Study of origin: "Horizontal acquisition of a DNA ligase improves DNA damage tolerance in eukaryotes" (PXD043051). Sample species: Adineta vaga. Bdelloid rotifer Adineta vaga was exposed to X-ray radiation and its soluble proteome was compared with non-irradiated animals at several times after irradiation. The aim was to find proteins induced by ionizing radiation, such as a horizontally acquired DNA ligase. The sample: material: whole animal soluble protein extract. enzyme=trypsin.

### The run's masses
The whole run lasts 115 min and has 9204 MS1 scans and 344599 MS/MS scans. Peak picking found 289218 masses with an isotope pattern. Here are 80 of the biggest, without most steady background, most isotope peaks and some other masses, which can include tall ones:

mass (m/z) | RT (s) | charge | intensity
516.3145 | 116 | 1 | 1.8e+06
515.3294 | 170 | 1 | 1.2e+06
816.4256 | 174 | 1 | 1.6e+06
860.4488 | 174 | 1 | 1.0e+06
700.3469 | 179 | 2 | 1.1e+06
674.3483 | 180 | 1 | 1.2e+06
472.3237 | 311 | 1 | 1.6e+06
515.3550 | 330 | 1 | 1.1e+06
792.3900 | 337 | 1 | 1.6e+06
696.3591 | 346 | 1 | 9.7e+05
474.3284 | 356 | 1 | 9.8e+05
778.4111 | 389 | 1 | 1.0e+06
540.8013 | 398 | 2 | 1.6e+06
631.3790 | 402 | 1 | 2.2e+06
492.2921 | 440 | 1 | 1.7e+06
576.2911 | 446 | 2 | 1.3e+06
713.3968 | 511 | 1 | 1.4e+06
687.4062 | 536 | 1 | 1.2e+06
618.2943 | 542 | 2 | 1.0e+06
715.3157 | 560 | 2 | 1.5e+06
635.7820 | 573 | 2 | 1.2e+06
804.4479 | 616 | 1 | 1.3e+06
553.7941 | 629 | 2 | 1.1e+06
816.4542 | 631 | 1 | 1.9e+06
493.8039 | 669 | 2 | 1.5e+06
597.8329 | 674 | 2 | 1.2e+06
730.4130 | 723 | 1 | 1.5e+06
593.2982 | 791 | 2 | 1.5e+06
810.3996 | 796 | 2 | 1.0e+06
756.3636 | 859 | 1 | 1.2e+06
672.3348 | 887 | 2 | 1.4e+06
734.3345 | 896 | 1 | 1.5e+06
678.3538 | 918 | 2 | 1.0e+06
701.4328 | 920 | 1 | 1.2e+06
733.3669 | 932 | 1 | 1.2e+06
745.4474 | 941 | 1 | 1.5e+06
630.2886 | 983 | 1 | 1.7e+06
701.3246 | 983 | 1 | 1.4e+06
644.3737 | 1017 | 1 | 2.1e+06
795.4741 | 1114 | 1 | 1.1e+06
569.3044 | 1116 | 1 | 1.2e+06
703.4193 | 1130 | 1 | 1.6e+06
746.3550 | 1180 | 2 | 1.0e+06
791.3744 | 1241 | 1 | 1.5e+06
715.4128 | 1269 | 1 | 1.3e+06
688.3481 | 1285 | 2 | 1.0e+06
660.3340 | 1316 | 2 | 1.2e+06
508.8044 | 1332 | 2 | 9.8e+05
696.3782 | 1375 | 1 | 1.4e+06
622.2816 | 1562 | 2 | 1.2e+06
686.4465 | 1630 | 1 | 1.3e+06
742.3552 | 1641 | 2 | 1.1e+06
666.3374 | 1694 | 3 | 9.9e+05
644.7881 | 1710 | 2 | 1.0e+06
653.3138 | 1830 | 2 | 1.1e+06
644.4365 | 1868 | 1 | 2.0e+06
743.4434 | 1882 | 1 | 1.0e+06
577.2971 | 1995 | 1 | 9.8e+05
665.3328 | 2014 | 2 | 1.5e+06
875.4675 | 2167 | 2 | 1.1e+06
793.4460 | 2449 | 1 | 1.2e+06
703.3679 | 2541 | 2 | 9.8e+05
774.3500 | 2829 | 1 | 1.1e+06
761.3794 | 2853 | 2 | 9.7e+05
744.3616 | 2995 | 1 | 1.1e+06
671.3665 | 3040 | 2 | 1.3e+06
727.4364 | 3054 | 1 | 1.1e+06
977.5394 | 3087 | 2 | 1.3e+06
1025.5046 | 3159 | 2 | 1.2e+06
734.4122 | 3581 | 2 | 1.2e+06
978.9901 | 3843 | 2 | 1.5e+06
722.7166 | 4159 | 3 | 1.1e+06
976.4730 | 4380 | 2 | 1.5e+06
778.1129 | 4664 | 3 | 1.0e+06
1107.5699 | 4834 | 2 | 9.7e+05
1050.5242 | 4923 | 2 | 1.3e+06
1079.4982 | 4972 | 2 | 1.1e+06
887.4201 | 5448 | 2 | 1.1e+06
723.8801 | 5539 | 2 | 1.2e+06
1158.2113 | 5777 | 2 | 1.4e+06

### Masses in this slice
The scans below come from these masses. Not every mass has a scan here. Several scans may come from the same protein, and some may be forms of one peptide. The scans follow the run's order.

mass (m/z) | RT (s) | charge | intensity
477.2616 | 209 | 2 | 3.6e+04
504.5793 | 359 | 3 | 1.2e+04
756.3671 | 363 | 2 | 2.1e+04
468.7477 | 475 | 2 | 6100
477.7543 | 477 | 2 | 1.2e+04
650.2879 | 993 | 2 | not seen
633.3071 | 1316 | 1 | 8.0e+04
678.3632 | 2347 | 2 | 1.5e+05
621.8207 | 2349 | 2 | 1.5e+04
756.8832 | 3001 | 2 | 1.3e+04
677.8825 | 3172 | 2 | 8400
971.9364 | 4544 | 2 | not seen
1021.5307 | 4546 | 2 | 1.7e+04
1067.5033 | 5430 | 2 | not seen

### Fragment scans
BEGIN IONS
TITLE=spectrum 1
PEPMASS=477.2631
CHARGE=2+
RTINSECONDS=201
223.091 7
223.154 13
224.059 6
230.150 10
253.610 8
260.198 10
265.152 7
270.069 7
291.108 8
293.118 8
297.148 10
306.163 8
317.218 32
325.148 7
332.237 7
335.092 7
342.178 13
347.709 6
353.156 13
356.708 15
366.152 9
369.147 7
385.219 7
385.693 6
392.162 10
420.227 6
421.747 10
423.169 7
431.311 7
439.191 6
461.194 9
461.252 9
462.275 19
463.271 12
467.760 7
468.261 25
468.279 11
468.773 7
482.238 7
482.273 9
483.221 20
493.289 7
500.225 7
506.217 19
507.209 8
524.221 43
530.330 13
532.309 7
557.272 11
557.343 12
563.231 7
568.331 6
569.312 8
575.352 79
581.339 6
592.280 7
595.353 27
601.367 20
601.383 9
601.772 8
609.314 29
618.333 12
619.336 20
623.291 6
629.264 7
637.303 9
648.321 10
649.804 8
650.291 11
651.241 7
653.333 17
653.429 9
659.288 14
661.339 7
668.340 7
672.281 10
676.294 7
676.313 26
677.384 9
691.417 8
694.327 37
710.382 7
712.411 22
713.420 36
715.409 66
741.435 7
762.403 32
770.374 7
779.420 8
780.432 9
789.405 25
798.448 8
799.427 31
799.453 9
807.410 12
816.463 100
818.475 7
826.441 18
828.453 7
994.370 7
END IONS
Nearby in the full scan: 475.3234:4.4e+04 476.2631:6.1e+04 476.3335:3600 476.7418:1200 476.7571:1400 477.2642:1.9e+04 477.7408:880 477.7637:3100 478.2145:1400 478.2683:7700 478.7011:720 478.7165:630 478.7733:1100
Identified fragments: 253.610 -> b5-H2O++, 260.198 -> y2+, 317.218 -> y3+, 342.178 -> int GNLG, 353.156 -> b3+, 468.261 -> precursor-H2O++, 524.221 -> b5+, 601.367 -> y6+, 609.314 -> a6+, 637.303 -> b6+, 676.313 -> b7-H2O+, 694.327 -> b7+, 715.409 -> y7+, 779.420 -> a8+, 789.405 -> b8-H2O+, 798.448 -> y8-H2O+, 799.427 -> y8-NH3+, 807.410 -> b8+, 816.463 -> y8+
Proposed peptides: {"HTNGNLGLK": "99%"}
From: Organic hydroperoxide resistance protein (EDS130_LOCUS22203, A0A814S4K8, Adineta ricciae)

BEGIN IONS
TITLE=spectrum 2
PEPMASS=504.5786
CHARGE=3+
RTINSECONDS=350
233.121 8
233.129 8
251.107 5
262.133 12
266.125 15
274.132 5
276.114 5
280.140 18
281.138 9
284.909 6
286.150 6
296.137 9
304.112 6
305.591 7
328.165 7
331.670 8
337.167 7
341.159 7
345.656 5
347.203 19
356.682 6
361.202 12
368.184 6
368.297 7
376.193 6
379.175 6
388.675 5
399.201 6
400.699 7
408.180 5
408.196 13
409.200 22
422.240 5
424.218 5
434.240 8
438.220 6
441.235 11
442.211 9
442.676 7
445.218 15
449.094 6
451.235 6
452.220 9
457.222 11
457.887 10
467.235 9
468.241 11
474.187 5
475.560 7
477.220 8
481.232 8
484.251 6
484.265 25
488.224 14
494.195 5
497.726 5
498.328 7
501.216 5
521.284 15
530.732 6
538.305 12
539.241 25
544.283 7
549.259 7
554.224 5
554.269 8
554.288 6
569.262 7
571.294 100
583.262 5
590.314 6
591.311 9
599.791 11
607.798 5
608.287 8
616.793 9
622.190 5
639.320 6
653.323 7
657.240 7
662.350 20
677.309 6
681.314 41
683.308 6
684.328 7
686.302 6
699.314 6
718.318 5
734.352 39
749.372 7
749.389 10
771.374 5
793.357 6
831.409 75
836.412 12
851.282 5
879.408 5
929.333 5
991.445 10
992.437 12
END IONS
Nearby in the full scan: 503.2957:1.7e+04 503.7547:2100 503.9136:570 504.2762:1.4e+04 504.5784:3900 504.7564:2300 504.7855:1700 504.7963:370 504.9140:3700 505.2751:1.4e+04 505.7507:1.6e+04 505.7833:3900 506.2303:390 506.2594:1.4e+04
Identified fragments: 262.133 -> b3-H2O+, 266.125 -> int HQ, 280.140 -> b3+, 286.150 -> y5++, 296.137 -> int SHA, 341.159 -> b6++, 347.203 -> y3+, 408.196 -> b4+, 457.222 -> y11+++, 467.235 -> y4-NH3+, 484.265 -> y4+, 521.284 -> b5+, 539.241 -> int HQIC(+57.02), 554.269 -> y5-NH3+, 571.294 -> y5+, 583.262 -> b10++, 607.798 -> y10-H2O++, 608.287 -> y10-NH3++, 616.793 -> y10++, 681.314 -> b6+, 734.352 -> y6+, 831.409 -> y7+, 991.445 -> y8+
Proposed peptides: {"AAHQIC(+57.02)PYSHATR": "99%"}
From: Organic hydroperoxide resistance protein (EDS130_LOCUS22203, A0A814S4K8, Adineta ricciae)

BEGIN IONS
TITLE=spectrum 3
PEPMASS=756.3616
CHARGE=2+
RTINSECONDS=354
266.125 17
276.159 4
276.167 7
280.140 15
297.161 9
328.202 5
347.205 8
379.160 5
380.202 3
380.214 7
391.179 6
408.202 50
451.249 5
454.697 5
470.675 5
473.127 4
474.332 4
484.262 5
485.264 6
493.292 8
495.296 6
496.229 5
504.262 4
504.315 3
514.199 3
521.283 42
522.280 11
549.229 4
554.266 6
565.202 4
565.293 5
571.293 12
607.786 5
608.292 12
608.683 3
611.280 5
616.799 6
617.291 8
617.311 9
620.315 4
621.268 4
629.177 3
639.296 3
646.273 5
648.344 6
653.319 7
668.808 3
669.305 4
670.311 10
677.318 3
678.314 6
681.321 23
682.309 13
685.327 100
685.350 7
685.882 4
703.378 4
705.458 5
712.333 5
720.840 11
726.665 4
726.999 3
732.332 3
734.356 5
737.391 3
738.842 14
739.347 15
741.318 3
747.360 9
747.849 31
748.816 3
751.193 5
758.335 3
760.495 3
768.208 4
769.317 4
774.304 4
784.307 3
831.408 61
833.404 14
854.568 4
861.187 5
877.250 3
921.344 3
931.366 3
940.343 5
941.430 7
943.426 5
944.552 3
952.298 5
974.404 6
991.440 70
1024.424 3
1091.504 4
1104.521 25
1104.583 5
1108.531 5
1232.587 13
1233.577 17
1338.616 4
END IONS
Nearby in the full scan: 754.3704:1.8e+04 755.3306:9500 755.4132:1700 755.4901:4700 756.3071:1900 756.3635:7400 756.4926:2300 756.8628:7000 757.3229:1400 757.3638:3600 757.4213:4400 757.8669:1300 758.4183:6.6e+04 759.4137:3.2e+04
Same neutral mass as scan 2, in a different charge state and at about the same time. The peaks in common include scan 2's b6+, y3+, y4+, y5+, y6+, y7+, y8+ and y10++.
Identified fragments: 266.125 -> int HQ, 276.167 -> y2+, 280.140 -> b3+, 347.205 -> y3+, 380.202 -> a4+, 391.179 -> b4-NH3+, 408.202 -> b4+, 484.262 -> y4+, 496.229 -> y8++, 504.262 -> b5-NH3+, 521.283 -> b5+, 554.266 -> y5-NH3+, 571.293 -> y5+, 607.786 -> y10-H2O++, 608.292 -> y10-NH3++, 616.799 -> y10++, 653.319 -> a6+, 669.305 -> b12++, 681.321 -> b6+, 685.327 -> y11++, 712.333 -> y12-NH3++, 720.840 -> y12++, 734.356 -> y6+, 747.360 -> precursor-H2O++, 747.849 -> precursor-NH3++, 831.408 -> y7+, 941.430 -> b8+, 974.404 -> y8-NH3+, 991.440 -> y8+, 1104.521 -> y9+, 1232.587 -> y10+
Proposed peptides: {"AAHQIC(+57.02)PYSHATR": "99%"}
From: Organic hydroperoxide resistance protein (EDS130_LOCUS22203, A0A814S4K8, Adineta ricciae)

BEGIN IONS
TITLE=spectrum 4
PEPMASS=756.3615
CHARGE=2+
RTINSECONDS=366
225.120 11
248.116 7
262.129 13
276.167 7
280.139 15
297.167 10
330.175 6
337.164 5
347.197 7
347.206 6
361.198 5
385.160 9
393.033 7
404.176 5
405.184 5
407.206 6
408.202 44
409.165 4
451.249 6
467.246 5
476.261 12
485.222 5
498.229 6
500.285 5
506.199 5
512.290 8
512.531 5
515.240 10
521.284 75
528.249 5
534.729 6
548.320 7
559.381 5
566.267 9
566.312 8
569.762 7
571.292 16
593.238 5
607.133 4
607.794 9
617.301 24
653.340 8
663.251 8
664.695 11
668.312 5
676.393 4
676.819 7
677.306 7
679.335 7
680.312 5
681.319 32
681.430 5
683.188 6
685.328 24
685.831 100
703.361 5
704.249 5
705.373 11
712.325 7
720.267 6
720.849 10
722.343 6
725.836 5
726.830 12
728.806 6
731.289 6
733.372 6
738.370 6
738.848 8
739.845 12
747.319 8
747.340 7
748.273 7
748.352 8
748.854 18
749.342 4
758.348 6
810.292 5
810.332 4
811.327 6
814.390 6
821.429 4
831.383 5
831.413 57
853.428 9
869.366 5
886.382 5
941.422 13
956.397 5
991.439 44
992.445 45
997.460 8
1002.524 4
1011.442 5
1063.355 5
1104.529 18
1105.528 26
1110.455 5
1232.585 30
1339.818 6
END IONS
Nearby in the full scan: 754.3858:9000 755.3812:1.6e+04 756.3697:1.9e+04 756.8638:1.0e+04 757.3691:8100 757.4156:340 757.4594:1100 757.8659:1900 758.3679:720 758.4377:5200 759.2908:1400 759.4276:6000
Same precursor as scan 3 and at about the same time. The peaks in common include that scan's y3+, y5+, y7+, y8+, y9+, y10+, y11++ and y12++.
Identified fragments: 262.129 -> b3-H2O+, 276.167 -> y2+, 280.139 -> b3+, 330.175 -> y3-NH3+, 337.164 -> int AHQ, 347.206 -> y3+, 407.206 -> y7-H2O++, 408.202 -> b4+, 521.284 -> b5+, 571.292 -> y5+, 607.794 -> y10-H2O++, 676.819 -> y11-NH3++, 681.319 -> b6+, 685.328 -> y11++, 712.325 -> y12-NH3++, 720.849 -> y12++, 814.390 -> y7-NH3+, 831.413 -> y7+, 941.422 -> b8+, 991.439 -> y8+, 992.445 -> y8+ isotope, 1011.442 -> b9-NH3+, 1104.529 -> y9+, 1232.585 -> y10+
Proposed peptides: {"AAHQIC(+57.02)PYSHATR": "99%"}
From: Organic hydroperoxide resistance protein (EDS130_LOCUS22203, A0A814S4K8, Adineta ricciae)

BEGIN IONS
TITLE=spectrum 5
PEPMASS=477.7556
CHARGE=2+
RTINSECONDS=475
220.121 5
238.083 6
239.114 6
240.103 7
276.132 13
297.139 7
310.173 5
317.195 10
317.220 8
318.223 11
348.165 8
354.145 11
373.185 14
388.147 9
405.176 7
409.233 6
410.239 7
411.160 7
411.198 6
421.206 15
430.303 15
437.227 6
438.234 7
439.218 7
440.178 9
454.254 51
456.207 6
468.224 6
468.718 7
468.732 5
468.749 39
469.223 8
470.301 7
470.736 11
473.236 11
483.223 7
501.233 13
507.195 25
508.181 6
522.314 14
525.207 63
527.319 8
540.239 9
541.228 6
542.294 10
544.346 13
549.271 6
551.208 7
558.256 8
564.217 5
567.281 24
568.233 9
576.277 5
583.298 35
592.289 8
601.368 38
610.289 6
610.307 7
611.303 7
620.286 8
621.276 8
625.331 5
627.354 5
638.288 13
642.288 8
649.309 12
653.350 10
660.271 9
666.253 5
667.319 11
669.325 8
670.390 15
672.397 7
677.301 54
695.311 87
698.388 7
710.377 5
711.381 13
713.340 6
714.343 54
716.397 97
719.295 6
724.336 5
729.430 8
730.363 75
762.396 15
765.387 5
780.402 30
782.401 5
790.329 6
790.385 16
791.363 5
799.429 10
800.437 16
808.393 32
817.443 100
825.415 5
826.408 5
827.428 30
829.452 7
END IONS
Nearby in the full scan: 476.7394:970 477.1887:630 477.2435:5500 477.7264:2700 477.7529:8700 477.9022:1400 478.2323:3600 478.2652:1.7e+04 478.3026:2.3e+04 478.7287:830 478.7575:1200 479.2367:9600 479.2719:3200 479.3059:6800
Against scan 1, this peptide measures about 0.99 Da heavier. The peaks in common include scan 1's y3+ and y6+. Shifted by that mass: scan 1's b3+ to 354.145, b5+ to 525.207, b6+ to 638.288, b7+ to 695.311, b8+ to 808.393.
Identified fragments: 239.114 -> b2+, 317.220 -> y3+, 354.145 -> b3+, 388.147 -> int TN(+0.98)GN, 411.160 -> b4+, 430.303 -> y4+, 468.749 -> precursor-H2O++, 507.195 -> b5-H2O+, 508.181 -> b5-NH3+, 525.207 -> b5+, 527.319 -> y5-NH3+, 544.346 -> y5+, 601.368 -> y6+, 620.286 -> b6-H2O+, 638.288 -> b6+, 667.319 -> a7+, 677.301 -> b7-H2O+, 695.311 -> b7+, 716.397 -> y7+, 780.402 -> a8+, 790.385 -> b8-H2O+, 791.363 -> b8-NH3+, 799.429 -> y8-H2O+, 808.393 -> b8+, 817.443 -> y8+
Proposed peptides: {"HTN(+0.98)GNLGLK": "99%"}
From: Organic hydroperoxide resistance protein (EDS130_LOCUS22203, A0A814S4K8, Adineta ricciae)

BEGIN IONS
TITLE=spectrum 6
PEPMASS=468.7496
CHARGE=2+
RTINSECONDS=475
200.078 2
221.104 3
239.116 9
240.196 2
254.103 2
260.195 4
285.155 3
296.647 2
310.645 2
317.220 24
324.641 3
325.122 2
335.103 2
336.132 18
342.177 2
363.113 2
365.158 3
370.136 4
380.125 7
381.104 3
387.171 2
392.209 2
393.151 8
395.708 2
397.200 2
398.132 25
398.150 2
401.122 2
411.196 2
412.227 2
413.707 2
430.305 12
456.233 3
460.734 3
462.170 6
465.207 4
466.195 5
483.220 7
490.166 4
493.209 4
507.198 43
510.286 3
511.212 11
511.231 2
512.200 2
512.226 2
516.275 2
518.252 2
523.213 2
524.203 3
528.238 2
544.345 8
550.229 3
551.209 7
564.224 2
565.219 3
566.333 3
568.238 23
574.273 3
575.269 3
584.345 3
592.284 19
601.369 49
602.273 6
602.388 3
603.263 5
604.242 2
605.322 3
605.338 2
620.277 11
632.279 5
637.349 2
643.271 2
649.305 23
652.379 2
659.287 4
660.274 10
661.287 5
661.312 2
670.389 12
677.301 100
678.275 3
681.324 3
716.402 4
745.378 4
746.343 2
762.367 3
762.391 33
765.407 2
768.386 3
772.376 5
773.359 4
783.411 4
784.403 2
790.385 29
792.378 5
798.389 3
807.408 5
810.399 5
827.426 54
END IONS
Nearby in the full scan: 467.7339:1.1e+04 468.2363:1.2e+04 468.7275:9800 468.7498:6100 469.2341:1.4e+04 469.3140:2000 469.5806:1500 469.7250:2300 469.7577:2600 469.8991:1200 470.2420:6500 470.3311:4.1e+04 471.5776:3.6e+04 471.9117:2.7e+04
Relative to scan 1, this peptide measures about 17.03 Da lighter. The peaks in common include scan 1's y2+, y3+ and y6+. Shifted by that mass: that scan's b3+ to 336.132, b5+ to 507.198, b6+ to 620.277, b7+ to 677.301, b8+ to 790.385.
Identified fragments: 221.104 -> b2-H2O+, 239.116 -> b2+, 254.103 -> b5++, 260.195 -> y2+, 285.155 -> int GNL, 310.645 -> b6++, 317.220 -> y3+, 336.132 -> b3+, 342.177 -> int GNLG, 365.158 -> a4+, 370.136 -> int TN(-17.03)GN, 393.151 -> b4+, 430.305 -> y4+, 490.166 -> b5-NH3+, 507.198 -> b5+, 544.345 -> y5+, 584.345 -> y6-NH3+, 592.284 -> a6+, 601.369 -> y6+, 602.273 -> b6-H2O+, 603.263 -> b6-NH3+, 620.277 -> b6+, 649.305 -> a7+, 659.287 -> b7-H2O+, 660.274 -> b7-NH3+, 677.301 -> b7+, 762.391 -> a8+, 772.376 -> b8-H2O+, 773.359 -> b8-NH3+, 790.385 -> b8+
Proposed peptides: {"HTN(-17.03)GNLGLK": "90%"}
From: Organic hydroperoxide resistance protein (EDS130_LOCUS22203, A0A814S4K8, Adineta ricciae)

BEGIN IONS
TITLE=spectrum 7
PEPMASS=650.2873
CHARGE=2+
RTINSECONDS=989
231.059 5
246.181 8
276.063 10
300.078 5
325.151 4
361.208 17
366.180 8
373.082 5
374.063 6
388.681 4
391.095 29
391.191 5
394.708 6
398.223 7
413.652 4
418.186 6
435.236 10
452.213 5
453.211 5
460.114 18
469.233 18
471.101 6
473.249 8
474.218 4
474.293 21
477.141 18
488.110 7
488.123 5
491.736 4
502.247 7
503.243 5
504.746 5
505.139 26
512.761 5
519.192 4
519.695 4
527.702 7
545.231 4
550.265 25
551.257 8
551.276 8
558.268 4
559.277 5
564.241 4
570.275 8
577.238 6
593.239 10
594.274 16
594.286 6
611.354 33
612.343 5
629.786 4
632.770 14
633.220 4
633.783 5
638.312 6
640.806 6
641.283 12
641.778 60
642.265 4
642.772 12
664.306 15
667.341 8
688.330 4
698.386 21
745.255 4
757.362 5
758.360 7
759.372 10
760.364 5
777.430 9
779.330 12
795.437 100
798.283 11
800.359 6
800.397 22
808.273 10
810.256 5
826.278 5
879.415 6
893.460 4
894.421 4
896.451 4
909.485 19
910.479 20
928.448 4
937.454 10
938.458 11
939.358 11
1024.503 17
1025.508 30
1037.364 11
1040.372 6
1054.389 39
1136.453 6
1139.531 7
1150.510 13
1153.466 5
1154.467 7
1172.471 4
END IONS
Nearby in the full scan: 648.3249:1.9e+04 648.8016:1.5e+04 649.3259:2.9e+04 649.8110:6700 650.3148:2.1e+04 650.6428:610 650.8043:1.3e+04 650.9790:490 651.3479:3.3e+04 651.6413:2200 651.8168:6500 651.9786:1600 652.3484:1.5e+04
Identified fragments: 246.181 -> y2+, 276.063 -> b2+, 361.208 -> y3+, 366.180 -> int HLN(+0.98), 373.082 -> b3-H2O+, 391.095 -> b3+, 398.223 -> y7++, 435.236 -> int PSHL, 453.211 -> int SHLN(+0.98), 474.293 -> y4+, 477.141 -> a4+, 488.110 -> b4-NH3+, 505.139 -> b4+, 512.761 -> y9++, 519.192 -> b9-NH3++, 519.695 -> b9-NH3++ isotope, 527.702 -> b9++, 550.265 -> int PSHLN(+0.98), 570.275 -> y10++, 577.238 -> b10++, 611.354 -> y5+, 641.283 -> precursor-H2O++, 641.778 -> precursor-NH3++, 698.386 -> y6+, 777.430 -> y7-H2O+, 795.437 -> y7+, 798.283 -> a7+, 808.273 -> b7-H2O+, 826.278 -> b7+, 909.485 -> y8+, 939.358 -> b8+, 1024.503 -> y9+, 1037.364 -> b9-NH3+, 1054.389 -> b9+, 1136.453 -> b10-NH3+, 1139.531 -> y10+, 1153.466 -> b10+, 1154.467 -> b10+ isotope
Proposed peptides: {"C(+57.02)DDNPSHLN(+0.98)VK": "99%"}
From: Organic hydroperoxide resistance protein (EDS130_LOCUS22203, A0A814S4K8, Adineta ricciae)

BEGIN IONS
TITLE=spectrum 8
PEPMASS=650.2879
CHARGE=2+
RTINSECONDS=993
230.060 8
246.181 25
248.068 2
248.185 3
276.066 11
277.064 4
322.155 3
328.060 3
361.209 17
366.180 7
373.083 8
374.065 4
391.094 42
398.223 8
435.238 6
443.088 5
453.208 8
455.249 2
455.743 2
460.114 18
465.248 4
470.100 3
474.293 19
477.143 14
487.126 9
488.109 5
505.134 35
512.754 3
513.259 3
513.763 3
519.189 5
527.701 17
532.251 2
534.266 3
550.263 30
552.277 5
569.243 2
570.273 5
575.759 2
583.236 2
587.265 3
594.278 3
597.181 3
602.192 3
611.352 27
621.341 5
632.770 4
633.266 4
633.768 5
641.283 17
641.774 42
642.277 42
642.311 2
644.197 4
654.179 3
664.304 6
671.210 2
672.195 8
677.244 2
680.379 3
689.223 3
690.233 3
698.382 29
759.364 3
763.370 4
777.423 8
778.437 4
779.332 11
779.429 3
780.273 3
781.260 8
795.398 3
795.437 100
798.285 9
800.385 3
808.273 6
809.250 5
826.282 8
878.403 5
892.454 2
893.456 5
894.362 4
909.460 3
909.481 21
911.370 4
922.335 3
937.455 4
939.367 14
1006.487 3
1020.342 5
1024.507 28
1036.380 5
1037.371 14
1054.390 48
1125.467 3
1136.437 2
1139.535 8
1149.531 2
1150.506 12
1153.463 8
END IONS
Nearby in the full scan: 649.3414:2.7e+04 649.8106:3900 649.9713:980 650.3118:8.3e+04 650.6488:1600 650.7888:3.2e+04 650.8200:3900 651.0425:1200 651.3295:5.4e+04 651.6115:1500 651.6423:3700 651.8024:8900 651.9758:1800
Same precursor as scan 7 and at about the same time. The peaks in common include scan 7's y6+, y7+, y7++, y8+, y9+, y9++, y10+ and y10++.
Identified fragments: 246.181 -> y2+, 248.068 -> a2+, 276.066 -> b2+, 361.209 -> y3+, 366.180 -> int HLN(+0.98), 373.083 -> b3-H2O+, 391.094 -> b3+, 398.223 -> y7++, 435.238 -> int PSHL, 453.208 -> int SHLN(+0.98), 455.249 -> y8++, 465.248 -> int HLN(+0.98)V, 474.293 -> y4+, 477.143 -> a4+, 487.126 -> b4-H2O+, 488.109 -> b4-NH3+, 505.134 -> b4+, 512.754 -> y9++, 513.259 -> y9++ isotope, 513.763 -> y9++ 2nd isotope, 519.189 -> b9-NH3++, 527.701 -> b9++, 550.263 -> int PSHLN(+0.98), 570.273 -> y10++, 602.192 -> b5+, 611.352 -> y5+, 641.283 -> precursor-H2O++, 641.774 -> precursor-NH3++, 642.277 -> precursor-NH3++ isotope, 671.210 -> b6-H2O+, 672.195 -> b6-NH3+, 680.379 -> y6-H2O+, 689.223 -> b6+, 698.382 -> y6+, 777.423 -> y7-H2O+, 795.437 -> y7+, 798.285 -> a7+, 808.273 -> b7-H2O+, 809.250 -> b7-NH3+, 826.282 -> b7+, 892.454 -> y8-NH3+, 909.481 -> y8+, 911.370 -> a8+, 922.335 -> b8-NH3+, 939.367 -> b8+, 1006.487 -> y9-H2O+, 1024.507 -> y9+, 1036.380 -> b9-H2O+, 1037.371 -> b9-NH3+, 1054.390 -> b9+, 1125.467 -> a10+, 1136.437 -> b10-NH3+, 1139.535 -> y10+, 1153.463 -> b10+
Proposed peptides: {"C(+57.02)DDNPSHLN(+0.98)VK": "99%"}
From: Organic hydroperoxide resistance protein (EDS130_LOCUS22203, A0A814S4K8, Adineta ricciae)

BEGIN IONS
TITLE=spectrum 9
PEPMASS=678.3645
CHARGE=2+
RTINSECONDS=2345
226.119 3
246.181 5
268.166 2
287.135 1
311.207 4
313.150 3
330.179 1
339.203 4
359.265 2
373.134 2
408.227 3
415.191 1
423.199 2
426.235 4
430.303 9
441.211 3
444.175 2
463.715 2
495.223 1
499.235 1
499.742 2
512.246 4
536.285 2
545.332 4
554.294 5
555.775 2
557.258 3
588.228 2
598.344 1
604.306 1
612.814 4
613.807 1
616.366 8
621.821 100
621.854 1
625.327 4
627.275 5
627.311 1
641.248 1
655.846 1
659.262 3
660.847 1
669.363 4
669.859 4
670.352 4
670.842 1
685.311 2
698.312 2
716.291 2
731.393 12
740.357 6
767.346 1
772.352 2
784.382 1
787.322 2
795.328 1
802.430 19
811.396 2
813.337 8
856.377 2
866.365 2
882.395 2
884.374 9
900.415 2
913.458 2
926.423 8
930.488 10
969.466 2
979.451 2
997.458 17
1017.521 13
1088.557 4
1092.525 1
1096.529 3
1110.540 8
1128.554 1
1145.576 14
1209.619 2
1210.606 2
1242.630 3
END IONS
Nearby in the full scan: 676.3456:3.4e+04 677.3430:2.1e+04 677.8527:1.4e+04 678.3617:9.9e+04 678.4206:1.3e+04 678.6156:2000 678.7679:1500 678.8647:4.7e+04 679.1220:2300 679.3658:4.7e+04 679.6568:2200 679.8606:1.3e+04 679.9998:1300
Identified fragments: 226.119 -> int PGA, 246.181 -> y2+, 268.166 -> b3+, 287.135 -> int ASQ, 311.207 -> a4+, 313.150 -> int PGAS, 339.203 -> b4+, 359.265 -> y3+, 373.134 -> int ADAD, 408.227 -> b5-H2O+, 426.235 -> b5+, 430.303 -> y4+, 441.211 -> int PGASQ, 512.246 -> int PGASQA, 536.285 -> b6-H2O+, 545.332 -> y5+, 554.294 -> b6+, 612.814 -> y13-H2O++, 616.366 -> y6+, 621.821 -> y13++, 625.327 -> b7+, 669.363 -> precursor-H2O++, 669.859 -> precursor-H2O++ isotope, 731.393 -> y7+, 740.357 -> b8+, 802.430 -> y8+, 811.396 -> b9+, 913.458 -> y9-NH3+, 926.423 -> b10+, 930.488 -> y9+, 969.466 -> a11+, 979.451 -> b11-H2O+, 997.458 -> b11+, 1017.521 -> y10+, 1088.557 -> y11+, 1092.525 -> b12-H2O+, 1110.540 -> b12+, 1128.554 -> y12-NH3+, 1145.576 -> y12+, 1209.619 -> b13+, 1242.630 -> y13+
Proposed peptides: {"LPGASQADADAIVK": "99%"}
From: Organic hydroperoxide resistance protein (EDS130_LOCUS22203, A0A814S4K8, Adineta ricciae)

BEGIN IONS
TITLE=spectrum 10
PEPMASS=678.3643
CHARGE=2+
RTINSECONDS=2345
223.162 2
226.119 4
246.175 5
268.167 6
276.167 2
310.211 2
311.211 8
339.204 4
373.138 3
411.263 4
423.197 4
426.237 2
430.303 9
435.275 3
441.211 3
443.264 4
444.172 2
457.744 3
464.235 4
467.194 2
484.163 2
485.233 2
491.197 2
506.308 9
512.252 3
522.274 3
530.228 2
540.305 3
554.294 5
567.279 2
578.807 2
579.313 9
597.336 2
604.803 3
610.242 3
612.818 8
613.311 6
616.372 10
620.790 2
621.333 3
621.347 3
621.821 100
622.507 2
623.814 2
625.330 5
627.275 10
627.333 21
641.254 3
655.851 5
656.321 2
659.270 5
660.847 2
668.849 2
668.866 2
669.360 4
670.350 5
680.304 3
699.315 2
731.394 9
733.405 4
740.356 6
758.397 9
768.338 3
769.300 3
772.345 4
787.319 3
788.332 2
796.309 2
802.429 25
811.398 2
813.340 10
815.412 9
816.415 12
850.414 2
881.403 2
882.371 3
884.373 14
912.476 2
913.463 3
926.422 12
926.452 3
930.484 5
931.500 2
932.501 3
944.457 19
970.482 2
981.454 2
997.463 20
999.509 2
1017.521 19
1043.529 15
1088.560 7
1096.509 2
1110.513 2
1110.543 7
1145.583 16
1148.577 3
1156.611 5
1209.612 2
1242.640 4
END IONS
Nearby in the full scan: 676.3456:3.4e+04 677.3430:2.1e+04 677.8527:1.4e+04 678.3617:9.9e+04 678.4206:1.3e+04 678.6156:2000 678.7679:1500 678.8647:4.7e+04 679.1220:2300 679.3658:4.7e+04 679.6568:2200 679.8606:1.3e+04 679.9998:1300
The same precursor as scan 9 and at about the same time. Shared peaks include scan 9's y7+, y8+, y9+, y10+, y11+, y12+, y13+ and y13++.
Identified fragments: 226.119 -> int PGA, 268.167 -> b3+, 311.211 -> a4+, 339.204 -> b4+, 373.138 -> int ADAD, 426.237 -> b5+, 430.303 -> y4+, 441.211 -> int PGASQ, 554.294 -> b6+, 597.336 -> a7+, 612.818 -> y13-H2O++, 613.311 -> y13-NH3++, 616.372 -> y6+, 621.821 -> y13++, 625.330 -> b7+, 669.360 -> precursor-H2O++, 731.394 -> y7+, 740.356 -> b8+, 802.429 -> y8+, 811.398 -> b9+, 912.476 -> y9-H2O+, 913.463 -> y9-NH3+, 926.422 -> b10+, 930.484 -> y9+, 997.463 -> b11+, 999.509 -> y10-H2O+, 1017.521 -> y10+, 1088.560 -> y11+, 1110.543 -> b12+, 1145.583 -> y12+, 1209.612 -> b13+, 1242.640 -> y13+
Proposed peptides: {"LPGASQADADAIVK": "99%"}
From: Organic hydroperoxide resistance protein (EDS130_LOCUS22203, A0A814S4K8, Adineta ricciae)

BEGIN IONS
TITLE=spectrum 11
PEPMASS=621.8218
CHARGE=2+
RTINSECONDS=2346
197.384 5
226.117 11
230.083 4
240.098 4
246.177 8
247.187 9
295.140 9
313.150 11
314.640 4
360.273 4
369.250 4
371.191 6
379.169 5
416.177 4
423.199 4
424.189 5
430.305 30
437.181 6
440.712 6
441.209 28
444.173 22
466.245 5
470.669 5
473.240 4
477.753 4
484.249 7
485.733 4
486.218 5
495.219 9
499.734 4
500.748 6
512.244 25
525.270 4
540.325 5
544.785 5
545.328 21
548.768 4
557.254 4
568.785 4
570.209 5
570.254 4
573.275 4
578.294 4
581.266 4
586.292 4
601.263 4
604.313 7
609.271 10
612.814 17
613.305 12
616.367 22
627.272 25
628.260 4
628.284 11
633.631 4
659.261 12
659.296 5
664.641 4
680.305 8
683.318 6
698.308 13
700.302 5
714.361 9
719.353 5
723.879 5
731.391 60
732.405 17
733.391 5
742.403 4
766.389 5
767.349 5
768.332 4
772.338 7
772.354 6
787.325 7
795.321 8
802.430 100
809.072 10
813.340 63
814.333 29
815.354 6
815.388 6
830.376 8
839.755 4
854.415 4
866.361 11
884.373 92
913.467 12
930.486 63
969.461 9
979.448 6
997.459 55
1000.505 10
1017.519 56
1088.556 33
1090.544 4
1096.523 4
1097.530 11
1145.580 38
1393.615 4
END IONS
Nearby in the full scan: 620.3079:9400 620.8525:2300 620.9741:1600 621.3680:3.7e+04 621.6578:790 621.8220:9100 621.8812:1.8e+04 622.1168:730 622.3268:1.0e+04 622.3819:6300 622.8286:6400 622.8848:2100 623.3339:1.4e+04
Against scan 10, the neutral mass is about 113.08 Da lighter. Recurring here: scan 10's y4+, y6+, y7+, y8+, y9+, y10+, y11+ and y12+. Shifted by that mass: that scan's b4+ to 226.117 (b3+ here), b5+ to 313.150 (b4+ here), b6+ to 441.209 (b5+ here), b7+ to 512.244 (b6+ here), b8+ to 627.272 (b7+ here).
Identified fragments: 226.117 -> b3+, 246.177 -> y2+, 295.140 -> b4-H2O+, 313.150 -> b4+, 371.191 -> int ADAI, 423.199 -> b5-H2O+, 430.305 -> y4+, 441.209 -> b5+, 484.249 -> a6+, 495.219 -> b6-NH3+, 500.748 -> y10-NH3++, 512.244 -> b6+, 544.785 -> y11++, 545.328 -> y5+, 612.814 -> precursor-H2O++, 613.305 -> precursor-NH3++, 616.367 -> y6+, 627.272 -> b7+, 680.305 -> b8-H2O+, 698.308 -> b8+, 714.361 -> y7-NH3+, 731.391 -> y7+, 795.321 -> b9-H2O+, 802.430 -> y8+, 813.340 -> b9+, 866.361 -> b10-H2O+, 884.373 -> b10+, 913.467 -> y9-NH3+, 930.486 -> y9+, 969.461 -> a11+, 979.448 -> b11-H2O+, 997.459 -> b11+, 1017.519 -> y10+, 1088.556 -> y11+, 1096.523 -> b12+, 1145.580 -> y12+
Proposed peptides: {"PGASQADADAIVK": "99%"}
From: Organic hydroperoxide resistance protein (EDS130_LOCUS22203, A0A814S4K8, Adineta ricciae)

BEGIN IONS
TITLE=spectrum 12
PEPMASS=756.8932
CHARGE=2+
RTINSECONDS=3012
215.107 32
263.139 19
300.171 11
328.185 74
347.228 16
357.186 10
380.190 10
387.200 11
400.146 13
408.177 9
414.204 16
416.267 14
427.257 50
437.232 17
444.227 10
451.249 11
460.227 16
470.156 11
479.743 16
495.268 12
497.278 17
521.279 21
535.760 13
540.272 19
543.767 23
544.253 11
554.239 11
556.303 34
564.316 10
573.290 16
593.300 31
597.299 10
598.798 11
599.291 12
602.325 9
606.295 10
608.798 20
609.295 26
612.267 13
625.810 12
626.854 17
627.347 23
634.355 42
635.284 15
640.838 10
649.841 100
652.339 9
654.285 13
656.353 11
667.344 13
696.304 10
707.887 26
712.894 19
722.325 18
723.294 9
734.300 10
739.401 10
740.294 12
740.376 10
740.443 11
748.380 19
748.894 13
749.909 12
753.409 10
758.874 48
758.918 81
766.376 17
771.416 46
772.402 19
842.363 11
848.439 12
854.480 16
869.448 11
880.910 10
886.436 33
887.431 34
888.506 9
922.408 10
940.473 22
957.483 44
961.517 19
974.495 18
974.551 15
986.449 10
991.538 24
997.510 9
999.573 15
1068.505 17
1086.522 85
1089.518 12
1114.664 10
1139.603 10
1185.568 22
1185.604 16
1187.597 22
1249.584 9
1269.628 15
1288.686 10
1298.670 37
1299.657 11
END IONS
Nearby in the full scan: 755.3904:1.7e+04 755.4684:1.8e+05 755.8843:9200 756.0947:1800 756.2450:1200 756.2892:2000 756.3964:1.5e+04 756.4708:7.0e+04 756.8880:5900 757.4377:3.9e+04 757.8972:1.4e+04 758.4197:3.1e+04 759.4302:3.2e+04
Identified fragments: 215.107 -> b2+, 328.185 -> b3+, 347.228 -> y3+, 427.257 -> b4+, 543.767 -> y9++, 556.303 -> b5+, 593.300 -> y10++, 627.347 -> b6+, 634.355 -> y5+, 640.838 -> y11-H2O++, 649.841 -> y11++, 748.380 -> precursor-NH3++, 753.409 -> y6-H2O+, 771.416 -> y6+, 886.436 -> y7+, 887.431 -> y7+ isotope, 957.483 -> y8+, 1068.505 -> y9-H2O+, 1086.522 -> y9+, 1185.604 -> y10+, 1249.584 -> b11-H2O+, 1298.670 -> y11+
Proposed peptides: {"DVLVEADHTWTVK": "99%"}
From: non-specific serine/threonine protein kinase (BJG266_LOCUS23666, A0A814S6A3, Adineta steineri)

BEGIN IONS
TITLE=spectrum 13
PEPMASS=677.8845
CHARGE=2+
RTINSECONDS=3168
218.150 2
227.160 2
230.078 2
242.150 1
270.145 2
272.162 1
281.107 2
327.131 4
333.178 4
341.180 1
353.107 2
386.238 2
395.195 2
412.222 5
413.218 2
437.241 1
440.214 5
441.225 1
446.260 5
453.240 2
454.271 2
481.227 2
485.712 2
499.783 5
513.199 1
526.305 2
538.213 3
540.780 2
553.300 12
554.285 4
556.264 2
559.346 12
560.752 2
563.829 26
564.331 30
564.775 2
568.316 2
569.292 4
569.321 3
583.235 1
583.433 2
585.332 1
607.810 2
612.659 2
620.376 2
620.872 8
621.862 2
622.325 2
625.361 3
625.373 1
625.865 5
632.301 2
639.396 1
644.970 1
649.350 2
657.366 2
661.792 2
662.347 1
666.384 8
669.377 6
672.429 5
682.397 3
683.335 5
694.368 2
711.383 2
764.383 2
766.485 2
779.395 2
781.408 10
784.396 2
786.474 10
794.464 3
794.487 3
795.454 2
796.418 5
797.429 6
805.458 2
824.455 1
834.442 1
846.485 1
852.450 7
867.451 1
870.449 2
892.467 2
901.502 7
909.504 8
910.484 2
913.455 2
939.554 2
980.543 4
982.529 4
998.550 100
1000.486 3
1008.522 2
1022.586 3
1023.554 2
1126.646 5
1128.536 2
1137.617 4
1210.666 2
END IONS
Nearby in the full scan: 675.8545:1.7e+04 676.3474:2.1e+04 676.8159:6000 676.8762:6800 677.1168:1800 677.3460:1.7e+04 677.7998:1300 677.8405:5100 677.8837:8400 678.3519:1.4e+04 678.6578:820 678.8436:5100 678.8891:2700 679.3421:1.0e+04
Identified fragments: 218.150 -> y2+, 230.078 -> int DN, 327.131 -> int PDN, 333.178 -> y3+, 341.180 -> int KPD, 437.241 -> b4-NH3+, 440.214 -> int PDNI, 446.260 -> y4+, 454.271 -> b4+, 499.783 -> y9++, 553.300 -> int PDNIL, 559.346 -> y5+, 563.829 -> y10++, 564.331 -> y10++ isotope, 569.292 -> b5+, 569.321 -> b10++, 620.376 -> y11++, 666.384 -> int PDNILL, 669.377 -> precursor-NH3++, 672.429 -> y6+, 683.335 -> b6+, 779.395 -> b7-NH3+, 786.474 -> y7+, 796.418 -> b7+, 892.467 -> b8-NH3+, 901.502 -> y8+, 909.504 -> b8+, 980.543 -> y9-H2O+, 998.550 -> y9+, 1022.586 -> b9+, 1126.646 -> y10+, 1137.617 -> b10+
Proposed peptides: {"DIKPDNILLDAK": "50%", "DIKPDNLLLDAK": "50%"}
From: non-specific serine/threonine protein kinase (BJG266_LOCUS23666, A0A814S6A3, Adineta steineri)

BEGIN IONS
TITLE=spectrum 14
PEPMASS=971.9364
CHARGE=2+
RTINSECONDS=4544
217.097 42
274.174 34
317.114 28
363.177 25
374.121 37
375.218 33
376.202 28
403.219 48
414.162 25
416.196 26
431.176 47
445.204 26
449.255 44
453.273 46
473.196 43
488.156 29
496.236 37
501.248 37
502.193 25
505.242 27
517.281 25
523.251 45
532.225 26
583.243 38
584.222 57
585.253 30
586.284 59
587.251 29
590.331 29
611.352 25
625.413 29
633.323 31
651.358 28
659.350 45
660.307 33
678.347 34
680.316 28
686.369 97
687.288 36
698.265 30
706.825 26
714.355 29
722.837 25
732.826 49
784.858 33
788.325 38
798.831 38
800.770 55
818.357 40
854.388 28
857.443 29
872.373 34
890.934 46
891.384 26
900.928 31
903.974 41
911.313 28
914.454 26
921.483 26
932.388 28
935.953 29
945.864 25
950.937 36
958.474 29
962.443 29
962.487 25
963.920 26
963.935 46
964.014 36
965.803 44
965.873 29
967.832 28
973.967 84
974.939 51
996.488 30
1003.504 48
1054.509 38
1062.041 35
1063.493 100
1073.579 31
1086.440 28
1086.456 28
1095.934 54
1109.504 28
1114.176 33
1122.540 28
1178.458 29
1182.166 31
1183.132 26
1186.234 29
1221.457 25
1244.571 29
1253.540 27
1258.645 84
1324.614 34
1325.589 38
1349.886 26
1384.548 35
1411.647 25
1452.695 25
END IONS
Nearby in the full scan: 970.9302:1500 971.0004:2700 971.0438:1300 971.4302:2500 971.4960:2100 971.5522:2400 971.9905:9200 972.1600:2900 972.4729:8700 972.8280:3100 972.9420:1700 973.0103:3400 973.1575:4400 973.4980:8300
Identified fragments: 375.218 -> y3+, 431.176 -> b4+, 523.251 -> y9-H2O++, 532.225 -> b5+, 686.369 -> y6+, 1063.493 -> y9+, 1324.614 -> y11+, 1411.647 -> y12+
Proposed peptides: {"SIDDTSNFDDFPDVDLK": "60%"}
From: non-specific serine/threonine protein kinase (BJG266_LOCUS23666, A0A814S6A3, Adineta steineri), if the peptide is right

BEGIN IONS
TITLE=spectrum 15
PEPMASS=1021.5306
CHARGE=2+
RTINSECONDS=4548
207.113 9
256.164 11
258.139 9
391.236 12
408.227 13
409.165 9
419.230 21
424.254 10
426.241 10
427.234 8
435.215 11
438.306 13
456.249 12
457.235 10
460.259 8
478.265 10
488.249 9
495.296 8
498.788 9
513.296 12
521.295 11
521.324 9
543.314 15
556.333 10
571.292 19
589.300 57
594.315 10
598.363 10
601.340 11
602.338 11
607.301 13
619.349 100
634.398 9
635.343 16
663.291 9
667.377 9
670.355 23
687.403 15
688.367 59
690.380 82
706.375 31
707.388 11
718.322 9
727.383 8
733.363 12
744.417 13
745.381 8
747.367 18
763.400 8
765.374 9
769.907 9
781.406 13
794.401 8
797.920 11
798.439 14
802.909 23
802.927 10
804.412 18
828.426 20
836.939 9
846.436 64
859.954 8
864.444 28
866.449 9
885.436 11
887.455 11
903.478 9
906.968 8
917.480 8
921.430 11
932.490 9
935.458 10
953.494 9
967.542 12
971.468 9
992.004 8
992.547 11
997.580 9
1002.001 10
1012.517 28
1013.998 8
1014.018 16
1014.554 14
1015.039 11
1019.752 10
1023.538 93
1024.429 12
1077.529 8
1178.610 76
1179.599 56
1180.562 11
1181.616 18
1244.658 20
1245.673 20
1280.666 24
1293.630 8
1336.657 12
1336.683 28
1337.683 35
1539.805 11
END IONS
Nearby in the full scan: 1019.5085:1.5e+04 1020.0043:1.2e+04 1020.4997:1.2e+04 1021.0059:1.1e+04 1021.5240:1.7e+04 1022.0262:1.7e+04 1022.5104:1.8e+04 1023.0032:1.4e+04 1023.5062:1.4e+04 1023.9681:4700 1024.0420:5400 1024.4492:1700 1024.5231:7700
Identified fragments: 256.164 -> b3+, 391.236 -> a4+, 419.230 -> b4+, 488.249 -> b5-H2O+, 589.300 -> b6-H2O+, 601.340 -> y5-H2O+, 607.301 -> b6+, 619.349 -> y5+, 688.367 -> b7-H2O+, 690.380 -> y6+, 706.375 -> b7+, 745.381 -> b8-H2O+, 763.400 -> b8+, 846.436 -> b9-H2O+, 864.444 -> b9+, 885.436 -> y16-NH3++, 1012.517 -> precursor-H2O++, 1178.610 -> y10+, 1336.683 -> y12+, 1337.683 -> y12+ isotope
Proposed peptides: {"ALAYSTVGTPDYIAPEVFK": "90%"}
From: non-specific serine/threonine protein kinase (BJG266_LOCUS23666, A0A814S6A3, Adineta steineri)

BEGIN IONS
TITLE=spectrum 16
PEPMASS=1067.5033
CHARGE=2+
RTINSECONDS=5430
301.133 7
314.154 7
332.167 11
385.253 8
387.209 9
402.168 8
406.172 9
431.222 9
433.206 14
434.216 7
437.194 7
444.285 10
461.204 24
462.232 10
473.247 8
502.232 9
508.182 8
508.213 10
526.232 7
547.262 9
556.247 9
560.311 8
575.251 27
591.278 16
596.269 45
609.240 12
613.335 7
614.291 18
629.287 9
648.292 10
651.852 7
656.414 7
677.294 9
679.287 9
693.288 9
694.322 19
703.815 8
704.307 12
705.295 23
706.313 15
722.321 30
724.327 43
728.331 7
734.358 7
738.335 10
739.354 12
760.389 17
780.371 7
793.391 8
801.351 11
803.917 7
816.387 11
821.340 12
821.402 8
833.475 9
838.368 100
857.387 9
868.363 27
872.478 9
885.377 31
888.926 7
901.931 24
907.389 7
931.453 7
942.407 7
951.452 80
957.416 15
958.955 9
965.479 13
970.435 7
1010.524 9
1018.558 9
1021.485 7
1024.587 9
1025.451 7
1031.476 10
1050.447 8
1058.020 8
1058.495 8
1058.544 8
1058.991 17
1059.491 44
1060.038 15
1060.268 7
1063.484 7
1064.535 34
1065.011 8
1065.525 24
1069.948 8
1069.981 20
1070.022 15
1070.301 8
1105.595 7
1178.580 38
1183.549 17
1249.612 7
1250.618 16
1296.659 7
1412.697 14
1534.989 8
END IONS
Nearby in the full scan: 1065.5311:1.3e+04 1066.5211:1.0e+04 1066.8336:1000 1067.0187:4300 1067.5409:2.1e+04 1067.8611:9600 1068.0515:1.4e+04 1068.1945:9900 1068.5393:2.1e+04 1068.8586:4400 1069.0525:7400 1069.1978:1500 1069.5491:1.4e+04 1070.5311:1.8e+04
Identified fragments: 314.154 -> b3-H2O+, 332.167 -> b3+, 406.172 -> int NQY, 433.206 -> y3+, 461.204 -> b4+, 462.232 -> int YANL, 575.251 -> b5+, 596.269 -> y4+, 694.322 -> a6+, 704.307 -> b6-H2O+, 705.295 -> b6-NH3+, 706.313 -> y5-H2O+, 722.321 -> b6+, 724.327 -> y5+, 780.371 -> y12++, 821.340 -> y6-NH3+, 838.368 -> y6+, 857.387 -> a7+, 868.363 -> b7-NH3+, 885.377 -> b7+, 901.931 -> y14++, 951.452 -> y7+, 1058.495 -> precursor-H2O++, 1058.991 -> precursor-NH3++, 1064.535 -> y8+, 1178.580 -> y9+, 1183.549 -> b10+, 1249.612 -> y10+, 1412.697 -> y11+
Proposed peptides: {"MSIENFYANLINQYEER": "99%"}
From: non-specific serine/threonine protein kinase (BJG266_LOCUS23666, A0A814S6A3, Adineta steineri)

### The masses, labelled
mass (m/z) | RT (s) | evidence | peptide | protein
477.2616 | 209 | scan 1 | HTNGNLGLK | Organic hydroperoxide resistance protein (A0A814S4K8)
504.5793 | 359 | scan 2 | AAHQIC(+57.02)PYSHATR | Organic hydroperoxide resistance protein (A0A814S4K8)
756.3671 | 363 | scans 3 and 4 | AAHQIC(+57.02)PYSHATR | Organic hydroperoxide resistance protein (A0A814S4K8)
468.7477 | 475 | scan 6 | HTN(-17.03)GNLGLK | Organic hydroperoxide resistance protein (A0A814S4K8)
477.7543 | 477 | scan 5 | HTN(+0.98)GNLGLK | Organic hydroperoxide resistance protein (A0A814S4K8)
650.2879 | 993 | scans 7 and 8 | C(+57.02)DDNPSHLN(+0.98)VK | Organic hydroperoxide resistance protein (A0A814S4K8)
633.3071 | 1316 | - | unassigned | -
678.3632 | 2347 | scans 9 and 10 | LPGASQADADAIVK | Organic hydroperoxide resistance protein (A0A814S4K8)
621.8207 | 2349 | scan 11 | PGASQADADAIVK | Organic hydroperoxide resistance protein (A0A814S4K8)
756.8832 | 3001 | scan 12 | DVLVEADHTWTVK | non-specific serine/threonine protein kinase (A0A814S6A3)
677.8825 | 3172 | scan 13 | DIKPDNILLDAK (I or L uncertain) | non-specific serine/threonine protein kinase (A0A814S6A3)
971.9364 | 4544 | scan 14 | SIDDTSNFDDFPDVDLK (uncertain) | non-specific serine/threonine protein kinase (A0A814S6A3), if the peptide is right
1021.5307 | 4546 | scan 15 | ALAYSTVGTPDYIAPEVFK | non-specific serine/threonine protein kinase (A0A814S6A3)
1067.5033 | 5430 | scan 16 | MSIENFYANLINQYEER | non-specific serine/threonine protein kinase (A0A814S6A3)

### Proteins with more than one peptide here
- Scans 1, 2, 3, 4, 5, 6, 7, 8, 9, 10 and 11: 5 peptides of Organic hydroperoxide resistance protein (EDS130_LOCUS22203, A0A814S4K8, Adineta ricciae). These scans cover residues 45-55, 114-122 and 129-155 of its 166 residues.
- Scans 12, 13, 15 and 16: 4 peptides of non-specific serine/threonine protein kinase (BJG266_LOCUS23666, A0A814S6A3, Adineta steineri). These scans cover residues 16-32, 130-142, 203-214 and 268-286 of its 450 residues. Scan 14 may belong here too.